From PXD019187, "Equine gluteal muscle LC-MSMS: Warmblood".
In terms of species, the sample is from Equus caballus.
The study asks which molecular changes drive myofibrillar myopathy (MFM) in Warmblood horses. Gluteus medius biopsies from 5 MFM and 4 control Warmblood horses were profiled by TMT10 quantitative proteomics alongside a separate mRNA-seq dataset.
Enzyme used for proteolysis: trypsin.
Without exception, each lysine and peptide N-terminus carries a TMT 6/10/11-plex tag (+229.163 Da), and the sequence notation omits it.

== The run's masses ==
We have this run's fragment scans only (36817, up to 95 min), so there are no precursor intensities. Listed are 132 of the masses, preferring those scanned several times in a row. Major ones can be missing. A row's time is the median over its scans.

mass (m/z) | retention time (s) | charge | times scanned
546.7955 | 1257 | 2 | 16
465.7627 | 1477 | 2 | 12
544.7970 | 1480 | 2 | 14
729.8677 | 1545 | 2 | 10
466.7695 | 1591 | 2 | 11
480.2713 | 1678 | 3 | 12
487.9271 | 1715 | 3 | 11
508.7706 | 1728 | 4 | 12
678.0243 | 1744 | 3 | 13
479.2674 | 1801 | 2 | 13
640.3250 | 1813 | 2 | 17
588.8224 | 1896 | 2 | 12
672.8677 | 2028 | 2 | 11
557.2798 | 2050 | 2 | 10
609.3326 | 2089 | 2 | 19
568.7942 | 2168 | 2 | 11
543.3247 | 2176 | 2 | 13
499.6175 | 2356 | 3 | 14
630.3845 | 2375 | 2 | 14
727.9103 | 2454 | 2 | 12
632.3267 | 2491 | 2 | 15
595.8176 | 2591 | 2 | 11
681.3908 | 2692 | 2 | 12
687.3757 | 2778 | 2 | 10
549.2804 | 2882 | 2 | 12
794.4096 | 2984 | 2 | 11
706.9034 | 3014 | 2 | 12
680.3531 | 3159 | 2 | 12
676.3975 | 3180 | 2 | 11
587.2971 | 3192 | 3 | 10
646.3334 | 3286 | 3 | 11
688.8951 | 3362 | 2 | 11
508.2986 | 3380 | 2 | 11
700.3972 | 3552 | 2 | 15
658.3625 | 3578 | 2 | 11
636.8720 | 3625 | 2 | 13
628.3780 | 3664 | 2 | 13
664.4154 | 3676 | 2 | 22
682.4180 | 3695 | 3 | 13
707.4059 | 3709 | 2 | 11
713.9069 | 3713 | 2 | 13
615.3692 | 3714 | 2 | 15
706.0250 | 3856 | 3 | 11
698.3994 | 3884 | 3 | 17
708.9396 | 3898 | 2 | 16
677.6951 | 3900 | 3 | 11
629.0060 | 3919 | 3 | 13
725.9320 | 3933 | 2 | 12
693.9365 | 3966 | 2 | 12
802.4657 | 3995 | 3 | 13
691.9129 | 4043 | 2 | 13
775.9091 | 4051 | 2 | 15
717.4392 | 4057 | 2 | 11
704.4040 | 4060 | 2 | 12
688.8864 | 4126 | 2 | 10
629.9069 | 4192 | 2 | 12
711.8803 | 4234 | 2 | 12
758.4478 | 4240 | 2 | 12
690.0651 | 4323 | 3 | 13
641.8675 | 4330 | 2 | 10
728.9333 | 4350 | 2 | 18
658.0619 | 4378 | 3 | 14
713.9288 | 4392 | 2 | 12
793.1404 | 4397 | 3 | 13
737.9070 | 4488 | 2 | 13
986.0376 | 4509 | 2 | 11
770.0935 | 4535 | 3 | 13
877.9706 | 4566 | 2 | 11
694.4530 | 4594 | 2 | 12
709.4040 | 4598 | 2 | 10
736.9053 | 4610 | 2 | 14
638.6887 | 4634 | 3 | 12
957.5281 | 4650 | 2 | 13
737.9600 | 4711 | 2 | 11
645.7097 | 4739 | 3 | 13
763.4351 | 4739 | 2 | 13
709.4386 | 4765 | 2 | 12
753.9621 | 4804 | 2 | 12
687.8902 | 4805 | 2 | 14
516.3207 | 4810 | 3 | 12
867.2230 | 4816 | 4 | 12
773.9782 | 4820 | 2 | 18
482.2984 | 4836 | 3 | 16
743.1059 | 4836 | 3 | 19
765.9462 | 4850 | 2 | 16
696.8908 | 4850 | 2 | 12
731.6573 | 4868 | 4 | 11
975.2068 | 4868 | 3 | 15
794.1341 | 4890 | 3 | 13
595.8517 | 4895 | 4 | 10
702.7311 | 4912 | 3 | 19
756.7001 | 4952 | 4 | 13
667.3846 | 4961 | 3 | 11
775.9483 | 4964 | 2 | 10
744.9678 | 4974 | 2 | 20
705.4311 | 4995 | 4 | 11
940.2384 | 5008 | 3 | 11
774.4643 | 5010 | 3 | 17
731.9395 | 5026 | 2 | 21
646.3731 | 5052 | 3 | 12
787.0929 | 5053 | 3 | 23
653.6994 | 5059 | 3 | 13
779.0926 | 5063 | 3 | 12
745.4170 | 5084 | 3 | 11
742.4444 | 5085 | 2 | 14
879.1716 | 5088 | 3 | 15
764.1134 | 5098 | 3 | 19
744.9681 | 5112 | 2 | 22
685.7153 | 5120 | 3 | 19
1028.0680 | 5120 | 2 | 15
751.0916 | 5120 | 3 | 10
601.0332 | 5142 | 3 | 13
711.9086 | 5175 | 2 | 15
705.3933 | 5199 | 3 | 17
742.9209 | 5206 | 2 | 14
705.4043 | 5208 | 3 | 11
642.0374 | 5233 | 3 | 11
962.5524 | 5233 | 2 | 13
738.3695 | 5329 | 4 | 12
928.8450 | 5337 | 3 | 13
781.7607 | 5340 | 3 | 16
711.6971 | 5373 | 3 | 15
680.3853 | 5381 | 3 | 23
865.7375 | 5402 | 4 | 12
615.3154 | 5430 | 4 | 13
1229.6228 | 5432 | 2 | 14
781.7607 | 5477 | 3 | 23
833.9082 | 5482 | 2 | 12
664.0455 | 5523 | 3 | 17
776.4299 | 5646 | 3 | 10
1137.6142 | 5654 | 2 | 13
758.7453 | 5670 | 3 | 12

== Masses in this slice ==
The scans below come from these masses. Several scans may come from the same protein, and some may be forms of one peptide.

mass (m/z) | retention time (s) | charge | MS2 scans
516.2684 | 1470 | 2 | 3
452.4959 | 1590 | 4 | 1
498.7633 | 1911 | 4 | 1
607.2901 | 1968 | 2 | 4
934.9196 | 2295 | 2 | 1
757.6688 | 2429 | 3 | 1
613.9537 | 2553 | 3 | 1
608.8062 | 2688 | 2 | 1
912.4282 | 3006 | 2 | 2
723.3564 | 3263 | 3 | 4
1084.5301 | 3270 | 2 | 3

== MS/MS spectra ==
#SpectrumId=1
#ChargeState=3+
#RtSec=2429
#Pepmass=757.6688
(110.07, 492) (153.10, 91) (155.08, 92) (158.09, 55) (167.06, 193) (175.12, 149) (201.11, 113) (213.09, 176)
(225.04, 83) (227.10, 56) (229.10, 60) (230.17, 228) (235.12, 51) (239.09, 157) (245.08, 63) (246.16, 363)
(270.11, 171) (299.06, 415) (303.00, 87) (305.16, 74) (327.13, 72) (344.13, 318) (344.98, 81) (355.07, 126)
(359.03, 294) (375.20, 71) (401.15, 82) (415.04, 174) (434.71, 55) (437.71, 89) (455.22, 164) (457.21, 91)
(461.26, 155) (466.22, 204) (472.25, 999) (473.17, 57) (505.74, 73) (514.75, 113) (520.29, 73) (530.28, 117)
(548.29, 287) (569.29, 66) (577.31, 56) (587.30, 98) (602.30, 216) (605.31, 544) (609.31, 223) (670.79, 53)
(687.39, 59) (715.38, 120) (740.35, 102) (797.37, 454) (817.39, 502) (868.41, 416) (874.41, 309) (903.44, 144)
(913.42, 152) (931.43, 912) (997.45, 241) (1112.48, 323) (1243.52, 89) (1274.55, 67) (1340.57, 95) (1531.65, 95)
Annotation: {"y1": 175.12, "y2": 246.16, "y3": 375.20, "y4": 472.25, "y5": 609.31, "y5^2": 305.16, "y6": 740.35, "y7": 797.37, "y8": 868.41, "y8^2": 434.71, "y9": 997.45, "y10": 1112.48, "y11": 1243.52, "y12": 1340.57, "y12^2": 670.79, "b3": 461.26, "b4": 548.29, "b5": 605.31, "b7": 817.39, "b8": 874.41, "b9": 931.43, "b12": 1274.55, "b15": 1531.65, "y1-NH3": 158.09, "y4-NH3": 455.22, "b4-H2O": 530.28, "b5-H2O": 587.30, "b9-H2O": 913.42, "a4": 520.29, "a5": 577.31, "a9": 903.44, "internal GP": 155.08, "internal PM-CO": 201.11, "internal PD": 213.09, "internal PE": 227.10, "internal PM": 229.10, "internal HP": 235.12, "internal DE": 245.08, "internal GPD": 270.11, "internal GPDG": 327.13, "internal PMD": 344.13, "internal GPMD": 401.15, "internal PMDE": 473.17, "immonium H": 110.07, "tag ion": 230.17}
Peptide matches:
- SGSSGPDGGPMDEAGMHPEAR (prob. 0.99)

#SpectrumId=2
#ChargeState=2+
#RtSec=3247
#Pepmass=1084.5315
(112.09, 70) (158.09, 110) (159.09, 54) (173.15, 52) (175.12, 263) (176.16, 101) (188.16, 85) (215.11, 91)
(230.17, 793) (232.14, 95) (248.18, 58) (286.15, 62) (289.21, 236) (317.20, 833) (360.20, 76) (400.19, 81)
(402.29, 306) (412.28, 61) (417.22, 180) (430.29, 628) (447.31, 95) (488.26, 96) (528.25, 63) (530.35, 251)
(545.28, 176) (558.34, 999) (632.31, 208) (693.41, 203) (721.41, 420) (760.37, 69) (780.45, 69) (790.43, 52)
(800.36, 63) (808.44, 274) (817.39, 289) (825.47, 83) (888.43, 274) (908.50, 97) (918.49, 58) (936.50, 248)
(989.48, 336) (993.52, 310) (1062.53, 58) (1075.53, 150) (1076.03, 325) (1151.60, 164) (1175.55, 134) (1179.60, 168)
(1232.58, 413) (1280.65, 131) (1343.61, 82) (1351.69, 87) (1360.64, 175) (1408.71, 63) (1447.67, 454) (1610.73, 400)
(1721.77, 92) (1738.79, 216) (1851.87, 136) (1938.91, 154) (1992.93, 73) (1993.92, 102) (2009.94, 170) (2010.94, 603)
Annotation: {"y1": 175.12, "y2": 232.14, "y4": 360.20, "y5": 417.22, "y6": 488.26, "y7": 545.28, "y8": 632.31, "y9": 760.37, "y10": 817.39, "y11": 888.43, "y12": 989.48, "y13": 1175.55, "y14": 1232.58, "y15": 1360.64, "y16": 1447.67, "y17": 1610.73, "y18": 1738.79, "y19": 1851.87, "b1": 317.20, "b2": 430.29, "b3": 558.34, "b4": 721.41, "b5": 808.44, "b6": 936.50, "b7": 993.52, "b8": 1179.60, "b9": 1280.65, "b10": 1351.69, "b11": 1408.71, "y1-NH3": 158.09, "y2-NH3": 215.11, "y3-NH3": 286.15, "y5-NH3": 400.19, "y7-NH3": 528.25, "y10-NH3": 800.36, "y15-NH3": 1343.61, "y18-NH3": 1721.77, "b2-H2O": 412.28, "b5-H2O": 790.43, "b6-H2O": 918.49, "a1": 289.21, "a2": 402.29, "a3": 530.35, "a4": 693.41, "a5": 780.45, "a6": 908.50, "a8": 1151.60, "precursor-H2O^2": 1075.53, "precursor-NH3^2": 1076.03, "immonium R-NH3": 112.09, "immonium W": 159.09, "tag ion": 230.17}
Peptide matches:
- SLQYSQGWTAGQSGAGGAGR (prob. 0.99)

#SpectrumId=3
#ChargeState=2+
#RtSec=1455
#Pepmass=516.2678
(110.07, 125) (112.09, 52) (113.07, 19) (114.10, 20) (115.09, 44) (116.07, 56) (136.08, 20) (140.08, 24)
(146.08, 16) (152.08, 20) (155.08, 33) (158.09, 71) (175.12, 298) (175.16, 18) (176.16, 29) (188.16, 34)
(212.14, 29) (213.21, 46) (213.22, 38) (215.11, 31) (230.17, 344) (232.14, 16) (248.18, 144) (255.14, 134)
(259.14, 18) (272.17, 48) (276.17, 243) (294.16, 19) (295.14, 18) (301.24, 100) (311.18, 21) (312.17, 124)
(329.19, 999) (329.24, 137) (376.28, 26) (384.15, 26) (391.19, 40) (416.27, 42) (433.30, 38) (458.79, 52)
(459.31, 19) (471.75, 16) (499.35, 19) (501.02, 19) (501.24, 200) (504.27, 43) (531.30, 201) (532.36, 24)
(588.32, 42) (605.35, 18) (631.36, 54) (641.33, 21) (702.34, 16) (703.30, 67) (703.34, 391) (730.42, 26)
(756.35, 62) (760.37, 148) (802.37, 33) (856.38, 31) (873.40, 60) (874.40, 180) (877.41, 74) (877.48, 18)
Annotation: {"y1": 175.12, "y2": 272.17, "y3": 329.19, "y5": 501.24, "y7": 703.30, "b1": 329.24, "b2": 416.27, "b3": 531.30, "b4": 588.32, "b5": 703.34, "b6": 760.37, "y1-NH3": 158.09, "y2-NH3": 255.14, "y3-H2O": 311.18, "y3-NH3": 312.17, "a1": 301.24, "internal GP": 155.08, "immonium R-NH3": 112.09, "tag ion": 230.17}
Peptide matches:
- VSDGDGPR (prob. 0.99)

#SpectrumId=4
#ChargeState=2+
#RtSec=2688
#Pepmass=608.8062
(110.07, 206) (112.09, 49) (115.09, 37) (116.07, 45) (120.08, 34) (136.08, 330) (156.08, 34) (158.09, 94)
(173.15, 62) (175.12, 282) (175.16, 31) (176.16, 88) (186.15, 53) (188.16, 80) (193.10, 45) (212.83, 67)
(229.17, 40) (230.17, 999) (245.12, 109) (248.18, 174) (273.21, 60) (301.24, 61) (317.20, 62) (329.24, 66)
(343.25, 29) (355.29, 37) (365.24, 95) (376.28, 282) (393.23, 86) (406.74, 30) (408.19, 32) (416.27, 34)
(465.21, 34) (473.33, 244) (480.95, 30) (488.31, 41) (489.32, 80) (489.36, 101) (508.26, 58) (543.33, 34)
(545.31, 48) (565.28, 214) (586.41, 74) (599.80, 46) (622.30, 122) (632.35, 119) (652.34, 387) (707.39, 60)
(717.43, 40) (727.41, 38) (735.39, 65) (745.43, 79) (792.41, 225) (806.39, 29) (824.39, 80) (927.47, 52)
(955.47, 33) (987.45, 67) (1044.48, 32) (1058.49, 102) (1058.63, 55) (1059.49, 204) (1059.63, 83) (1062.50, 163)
Annotation: {"y1": 175.12, "y6": 652.34, "y8": 824.39, "b1": 393.23, "b3": 565.28, "b4": 622.30, "b5": 735.39, "b6": 792.41, "b7": 955.47, "y1-NH3": 158.09, "y2-NH3": 245.12, "y3-NH3": 408.19, "y4-NH3": 465.21, "y8-H2O": 806.39, "a1": 365.24, "a5": 707.39, "a7": 927.47, "precursor-H2O^2": 599.80, "immonium R-NH3": 112.09, "immonium Y": 136.08, "tag ion": 230.17}
Peptide matches:
- YGDGLGYSR (prob. 0.99)

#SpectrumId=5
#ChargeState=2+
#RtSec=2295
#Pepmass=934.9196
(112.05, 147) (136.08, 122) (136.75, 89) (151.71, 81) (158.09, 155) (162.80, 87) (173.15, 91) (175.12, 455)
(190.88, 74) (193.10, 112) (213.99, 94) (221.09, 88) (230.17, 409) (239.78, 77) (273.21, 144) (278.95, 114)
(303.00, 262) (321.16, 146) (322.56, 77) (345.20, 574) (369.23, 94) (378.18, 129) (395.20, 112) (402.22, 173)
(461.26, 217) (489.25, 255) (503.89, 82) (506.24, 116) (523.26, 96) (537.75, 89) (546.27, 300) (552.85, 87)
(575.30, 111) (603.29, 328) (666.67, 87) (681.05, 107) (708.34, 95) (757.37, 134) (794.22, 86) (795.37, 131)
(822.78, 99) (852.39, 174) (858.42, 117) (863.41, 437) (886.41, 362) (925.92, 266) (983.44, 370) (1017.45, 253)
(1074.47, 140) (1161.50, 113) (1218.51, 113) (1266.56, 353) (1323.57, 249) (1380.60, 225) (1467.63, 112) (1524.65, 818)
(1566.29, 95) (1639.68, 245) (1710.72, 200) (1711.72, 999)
Annotation: {"y1": 175.12, "y3": 395.20, "y5": 523.26, "y7": 708.34, "y8": 795.37, "y9": 852.39, "y10": 983.44, "y13": 1266.56, "y14": 1323.57, "y15": 1380.60, "y16": 1467.63, "y17": 1524.65, "b1": 345.20, "b2": 402.22, "b3": 489.25, "b4": 546.27, "b5": 603.29, "b7": 757.37, "b8": 886.41, "b9": 1017.45, "b10": 1074.47, "b11": 1161.50, "y1-NH3": 158.09, "y2-NH3": 321.16, "y3-NH3": 378.18, "y5-NH3": 506.24, "a3": 461.26, "a5": 575.30, "a8": 858.42, "precursor-H2O^2": 925.92, "internal GY-CO": 193.10, "internal GY": 221.09, "immonium Y": 136.08, "tag ion": 230.17}
Peptide matches:
- DGSGGPGEMGSGQGAGYR (prob. 0.99)

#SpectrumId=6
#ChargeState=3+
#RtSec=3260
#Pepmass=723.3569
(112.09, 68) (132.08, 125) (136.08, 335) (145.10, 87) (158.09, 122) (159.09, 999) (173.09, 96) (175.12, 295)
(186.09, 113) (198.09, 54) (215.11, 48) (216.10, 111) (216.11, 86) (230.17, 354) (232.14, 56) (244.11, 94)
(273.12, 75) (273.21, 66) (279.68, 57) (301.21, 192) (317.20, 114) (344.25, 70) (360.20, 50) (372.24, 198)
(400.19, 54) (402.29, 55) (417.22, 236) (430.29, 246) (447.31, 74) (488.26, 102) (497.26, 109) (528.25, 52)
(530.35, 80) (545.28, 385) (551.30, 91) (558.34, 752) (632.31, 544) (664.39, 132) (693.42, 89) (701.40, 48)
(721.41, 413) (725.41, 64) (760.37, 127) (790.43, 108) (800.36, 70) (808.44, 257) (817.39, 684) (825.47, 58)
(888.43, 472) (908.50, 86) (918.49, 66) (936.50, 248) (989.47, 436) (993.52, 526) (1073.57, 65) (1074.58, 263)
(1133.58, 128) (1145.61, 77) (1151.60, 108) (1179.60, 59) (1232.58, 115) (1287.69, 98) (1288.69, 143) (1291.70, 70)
The same neutral mass as scan 2, at another charge and at about the same time. Recurring here: that scan's y6, y7, y8, y9, y10, y11, y12 and y14.
Annotation: {"y1": 175.12, "y2": 232.14, "y4": 360.20, "y5": 417.22, "y6": 488.26, "y7": 545.28, "y8": 632.31, "y9": 760.37, "y10": 817.39, "y11": 888.43, "y12": 989.47, "y14": 1232.58, "b1": 317.20, "b2": 430.29, "b3": 558.34, "b4": 721.41, "b5": 808.44, "b6": 936.50, "b7": 993.52, "b8": 1179.60, "y1-NH3": 158.09, "y2-NH3": 215.11, "y5-NH3": 400.19, "y7-NH3": 528.25, "y10-NH3": 800.36, "b5-H2O": 790.43, "b6-H2O": 918.49, "a2": 402.29, "a3": 530.35, "a4": 693.42, "a6": 908.50, "a8": 1151.60, "internal TA-CO": 145.10, "internal TA": 173.09, "internal QG": 186.09, "internal SQ-H2O": 198.09, "internal SQ": 216.10, "internal GW-CO": 216.11, "internal GW": 244.11, "internal SQG": 273.12, "immonium R-NH3": 112.09, "immonium Y": 136.08, "immonium W": 159.09, "tag ion": 230.17}
Peptide matches:
- SLQYSQGWTAGQSGAGGAGR (prob. 0.99)

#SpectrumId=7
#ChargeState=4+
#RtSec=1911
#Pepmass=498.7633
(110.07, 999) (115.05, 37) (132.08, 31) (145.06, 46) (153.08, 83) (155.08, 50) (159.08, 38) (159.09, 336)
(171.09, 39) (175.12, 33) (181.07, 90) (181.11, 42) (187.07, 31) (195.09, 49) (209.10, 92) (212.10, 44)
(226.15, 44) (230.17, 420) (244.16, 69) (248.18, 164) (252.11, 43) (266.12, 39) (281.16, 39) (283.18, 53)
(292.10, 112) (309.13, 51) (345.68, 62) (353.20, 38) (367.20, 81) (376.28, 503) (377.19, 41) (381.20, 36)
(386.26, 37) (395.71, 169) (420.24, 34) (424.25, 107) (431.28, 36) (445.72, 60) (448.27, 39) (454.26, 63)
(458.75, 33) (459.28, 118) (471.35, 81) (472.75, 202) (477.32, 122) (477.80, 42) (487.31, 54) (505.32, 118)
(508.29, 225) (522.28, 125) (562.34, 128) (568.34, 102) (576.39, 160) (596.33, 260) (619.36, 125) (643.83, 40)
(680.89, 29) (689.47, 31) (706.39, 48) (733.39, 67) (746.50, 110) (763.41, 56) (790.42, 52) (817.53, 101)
Annotation: {"y1": 376.28, "y2": 505.32, "y3": 562.34, "y4": 619.36, "y5": 706.39, "y6": 763.41, "b3": 459.28, "b4": 596.33, "b5": 733.39, "b5^2": 367.20, "b6": 790.42, "b6^2": 395.71, "b8^2": 472.75, "b9^2": 522.28, "b11^2": 643.83, "y2-H2O": 487.31, "y2-H2O^2": 244.16, "a3": 431.28, "a4": 568.34, "internal GG": 115.05, "internal GS": 145.06, "internal GP": 155.08, "internal GE-CO": 159.08, "internal AH-CO": 181.11, "internal GE": 187.07, "internal HG": 195.09, "internal AH": 209.10, "internal GPG": 212.10, "internal GAH": 266.12, "immonium H": 110.07, "immonium W": 159.09, "tag ion": 230.17}
Peptide matches:
- TGAHHGPGVWGSGGEK (prob. 0.99)

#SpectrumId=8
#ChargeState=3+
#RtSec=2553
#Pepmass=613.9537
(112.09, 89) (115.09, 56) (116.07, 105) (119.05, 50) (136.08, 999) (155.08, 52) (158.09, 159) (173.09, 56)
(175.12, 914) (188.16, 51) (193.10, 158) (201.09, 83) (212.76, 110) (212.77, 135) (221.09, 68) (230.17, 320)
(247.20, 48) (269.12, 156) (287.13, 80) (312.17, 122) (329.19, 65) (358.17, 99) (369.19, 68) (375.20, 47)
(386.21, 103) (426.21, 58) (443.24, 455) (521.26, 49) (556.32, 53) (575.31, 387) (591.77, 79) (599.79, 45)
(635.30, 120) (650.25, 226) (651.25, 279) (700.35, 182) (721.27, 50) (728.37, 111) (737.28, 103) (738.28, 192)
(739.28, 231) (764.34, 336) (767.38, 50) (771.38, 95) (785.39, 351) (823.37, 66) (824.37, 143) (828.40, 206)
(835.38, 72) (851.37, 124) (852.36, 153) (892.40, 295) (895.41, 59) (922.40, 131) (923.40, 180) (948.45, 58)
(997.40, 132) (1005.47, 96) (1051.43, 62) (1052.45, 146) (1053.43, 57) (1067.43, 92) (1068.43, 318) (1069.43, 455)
Annotation: {"y1": 175.12, "y3": 329.19, "y4": 386.21, "y5": 443.24, "y6": 556.32, "y8": 728.37, "y9": 785.39, "y10": 948.45, "y11": 1005.47, "b3": 521.26, "b5": 635.30, "b6": 764.34, "b7": 835.38, "b8": 892.40, "y1-NH3": 158.09, "y3-NH3": 312.17, "y4-NH3": 369.19, "y5-NH3": 426.21, "y9-H2O": 767.38, "b6-CH4SO": 700.35, "b7-CH4SO": 771.38, "b8-CH4SO": 828.40, "internal GP": 155.08, "internal EA-CO": 173.09, "internal GY-CO": 193.10, "internal EA": 201.09, "internal GY": 221.09, "internal GGPG": 269.12, "immonium R-NH3": 112.09, "immonium Y": 136.08, "tag ion": 230.17}
Peptide matches:
- M(+15.99)GSGGEAGYGDGLGGPGR (prob. 0.99)

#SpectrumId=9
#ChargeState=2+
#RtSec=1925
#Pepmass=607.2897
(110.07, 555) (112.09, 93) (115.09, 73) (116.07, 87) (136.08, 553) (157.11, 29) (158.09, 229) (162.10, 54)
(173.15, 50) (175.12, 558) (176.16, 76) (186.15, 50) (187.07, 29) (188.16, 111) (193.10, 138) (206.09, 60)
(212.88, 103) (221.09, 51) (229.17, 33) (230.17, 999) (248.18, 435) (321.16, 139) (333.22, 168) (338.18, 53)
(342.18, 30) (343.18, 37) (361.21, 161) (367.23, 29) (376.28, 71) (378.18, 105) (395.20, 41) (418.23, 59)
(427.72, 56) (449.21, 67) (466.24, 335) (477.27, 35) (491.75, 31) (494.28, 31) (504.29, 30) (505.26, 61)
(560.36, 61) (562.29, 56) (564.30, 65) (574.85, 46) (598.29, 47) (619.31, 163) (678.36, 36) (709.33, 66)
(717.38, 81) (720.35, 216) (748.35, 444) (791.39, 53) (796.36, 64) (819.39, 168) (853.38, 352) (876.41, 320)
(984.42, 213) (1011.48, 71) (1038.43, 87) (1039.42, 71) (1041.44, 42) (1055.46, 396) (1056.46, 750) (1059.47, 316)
Annotation: {"y1": 175.12, "y2": 338.18, "y3": 395.20, "y4": 466.24, "y7": 709.33, "y8": 796.36, "y9": 853.38, "b1": 361.21, "b2": 418.23, "b3": 505.26, "b4": 562.29, "b5": 619.31, "b6": 748.35, "b7": 819.39, "b8": 876.41, "y1-H2O": 157.11, "y1-NH3": 158.09, "y2-NH3": 321.16, "y3-NH3": 378.18, "y4-NH3": 449.21, "a1": 333.22, "a3": 477.27, "a6": 720.35, "a7": 791.39, "precursor-H2O^2": 598.29, "internal GE": 187.07, "internal GY-CO": 193.10, "internal GY": 221.09, "immonium R-NH3": 112.09, "immonium Y": 136.08, "tag ion": 230.17}
Peptide matches:
- MGSGGEAGYR (prob. 0.99)

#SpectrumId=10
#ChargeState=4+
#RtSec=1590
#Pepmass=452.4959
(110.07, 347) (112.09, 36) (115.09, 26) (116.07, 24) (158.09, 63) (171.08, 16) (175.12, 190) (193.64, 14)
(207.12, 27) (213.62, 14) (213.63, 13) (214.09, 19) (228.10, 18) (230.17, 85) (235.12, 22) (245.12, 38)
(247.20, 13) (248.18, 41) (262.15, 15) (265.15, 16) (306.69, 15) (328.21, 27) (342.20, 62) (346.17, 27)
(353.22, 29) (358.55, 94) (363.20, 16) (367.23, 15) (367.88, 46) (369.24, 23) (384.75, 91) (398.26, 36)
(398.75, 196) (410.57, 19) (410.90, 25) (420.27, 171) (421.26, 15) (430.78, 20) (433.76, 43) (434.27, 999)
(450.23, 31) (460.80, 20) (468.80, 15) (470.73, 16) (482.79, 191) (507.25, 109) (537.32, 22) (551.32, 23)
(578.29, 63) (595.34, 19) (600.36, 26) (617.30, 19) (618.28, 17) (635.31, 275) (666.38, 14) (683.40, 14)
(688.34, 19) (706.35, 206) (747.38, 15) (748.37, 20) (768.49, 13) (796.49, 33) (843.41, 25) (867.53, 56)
Annotation: {"y1": 175.12, "y2": 262.15, "y3": 363.20, "y4": 450.23, "y5": 507.25, "y6": 578.29, "y7": 635.31, "y8": 706.35, "y9": 843.41, "y10^2": 470.73, "b1^2": 193.64, "b3^2": 306.69, "b4": 683.40, "b4^2": 342.20, "b5": 796.49, "b5^2": 398.75, "b6": 867.53, "b6^2": 434.27, "b7^2": 482.79, "b8^2": 551.32, "b8^3": 367.88, "b10^3": 410.57, "y1-NH3": 158.09, "y2-NH3": 245.12, "y3-NH3": 346.17, "y7-H2O": 617.30, "y7-NH3": 618.28, "y8-H2O": 688.34, "b3-NH3": 595.34, "b4-NH3": 666.38, "a5": 768.49, "internal PH-CO": 207.12, "internal PH": 235.12, "internal ALAP": 353.22, "immonium H": 110.07, "immonium R-NH3": 112.09, "tag ion": 230.17, "b10^3+i": 410.90}
Peptide matches:
- RPEALAPHAGAGSTSR (prob. 0.99)

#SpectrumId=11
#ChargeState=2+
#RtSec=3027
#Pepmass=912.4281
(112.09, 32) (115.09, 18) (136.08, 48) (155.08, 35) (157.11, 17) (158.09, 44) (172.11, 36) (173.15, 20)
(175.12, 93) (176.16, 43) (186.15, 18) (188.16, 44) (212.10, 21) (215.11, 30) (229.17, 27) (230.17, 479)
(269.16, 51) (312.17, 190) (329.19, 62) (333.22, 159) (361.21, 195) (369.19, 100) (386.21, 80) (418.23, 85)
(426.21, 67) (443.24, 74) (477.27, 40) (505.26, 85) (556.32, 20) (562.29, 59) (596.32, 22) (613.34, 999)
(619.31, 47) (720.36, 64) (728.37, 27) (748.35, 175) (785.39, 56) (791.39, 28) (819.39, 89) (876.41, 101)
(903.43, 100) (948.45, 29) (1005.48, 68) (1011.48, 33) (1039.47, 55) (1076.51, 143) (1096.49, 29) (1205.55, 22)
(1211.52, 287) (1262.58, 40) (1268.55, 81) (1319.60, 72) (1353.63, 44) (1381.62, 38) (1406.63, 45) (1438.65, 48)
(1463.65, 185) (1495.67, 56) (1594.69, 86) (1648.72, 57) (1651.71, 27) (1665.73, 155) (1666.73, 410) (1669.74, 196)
Against scan 8, the neutral mass is about 16.00 Da lighter. Recurring here: scan 8's y3, y4, y5, y6, y8, y9, y10 and y11. Moved by the same mass: scan 8's b3 to 505.26, b5 to 619.31, b6 to 748.35, b7 to 819.39, b8 to 876.41.
Annotation: {"y1": 175.12, "y3": 329.19, "y4": 386.21, "y5": 443.24, "y6": 556.32, "y7": 613.34, "y8": 728.37, "y9": 785.39, "y10": 948.45, "y11": 1005.48, "y12": 1076.51, "y13": 1205.55, "y14": 1262.58, "y15": 1319.60, "y16": 1406.63, "y17": 1463.65, "b1": 361.21, "b2": 418.23, "b3": 505.26, "b4": 562.29, "b5": 619.31, "b6": 748.35, "b7": 819.39, "b8": 876.41, "b9": 1039.47, "b10": 1096.49, "b11": 1211.52, "b12": 1268.55, "b13": 1381.62, "b14": 1438.65, "b15": 1495.67, "y1-H2O": 157.11, "y1-NH3": 158.09, "y2-NH3": 215.11, "y3-NH3": 312.17, "y4-NH3": 369.19, "y5-NH3": 426.21, "y7-NH3": 596.32, "a1": 333.22, "a3": 477.27, "a6": 720.36, "a7": 791.39, "a9": 1011.48, "a13": 1353.63, "precursor-H2O^2": 903.43, "internal GP": 155.08, "internal GGP": 212.10, "immonium R-NH3": 112.09, "immonium Y": 136.08, "tag ion": 230.17}
Peptide matches:
- MGSGGEAGYGDGLGGPGR (prob. 0.99)

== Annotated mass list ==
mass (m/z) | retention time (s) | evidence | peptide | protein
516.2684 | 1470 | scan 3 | VSDGDGPR | Immunoglobulin-like and fibronectin type III domain-containing protein 1 (A0A3Q2HDI2)
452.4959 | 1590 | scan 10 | RPEALAPHAGAGSTSR | Immunoglobulin-like and fibronectin type III domain-containing protein 1 (A0A3Q2HDI2)
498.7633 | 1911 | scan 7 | TGAHHGPGVWGSGGEK | Immunoglobulin-like and fibronectin type III domain-containing protein 1 (A0A3Q2HDI2)
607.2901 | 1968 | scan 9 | MGSGGEAGYR | Immunoglobulin-like and fibronectin type III domain-containing protein 1 (A0A3Q2HDI2)
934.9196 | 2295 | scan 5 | DGSGGPGEMGSGQGAGYR | Immunoglobulin-like and fibronectin type III domain-containing protein 1 (A0A3Q2HDI2)
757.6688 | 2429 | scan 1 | SGSSGPDGGPMDEAGMHPEAR | Immunoglobulin-like and fibronectin type III domain-containing protein 1 (A0A3Q2HDI2)
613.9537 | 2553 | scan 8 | M(+15.99)GSGGEAGYGDGLGGPGR | Immunoglobulin-like and fibronectin type III domain-containing protein 1 (A0A3Q2HDI2)
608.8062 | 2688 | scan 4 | YGDGLGYSR | Immunoglobulin-like and fibronectin type III domain-containing protein 1 (A0A3Q2HDI2)
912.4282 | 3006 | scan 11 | MGSGGEAGYGDGLGGPGR | Immunoglobulin-like and fibronectin type III domain-containing protein 1 (A0A3Q2HDI2)
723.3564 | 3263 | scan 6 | SLQYSQGWTAGQSGAGGAGR | Immunoglobulin-like and fibronectin type III domain-containing protein 1 (A0A3Q2HDI2)
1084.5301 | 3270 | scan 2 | SLQYSQGWTAGQSGAGGAGR | Immunoglobulin-like and fibronectin type III domain-containing protein 1 (A0A3Q2HDI2)

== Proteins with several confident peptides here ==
- Scans 1, 2, 3, 4, 5, 6, 7, 8, 9, 10 and 11: 9 peptides of Immunoglobulin-like and fibronectin type III domain-containing protein 1 (A0A3Q2HDI2). These scans cover residues 807-826, 845-860, 950-958, 970-987, 1037-1057, 1163-1170, 1189-1204 and 1274-1301 of its 2645 residues.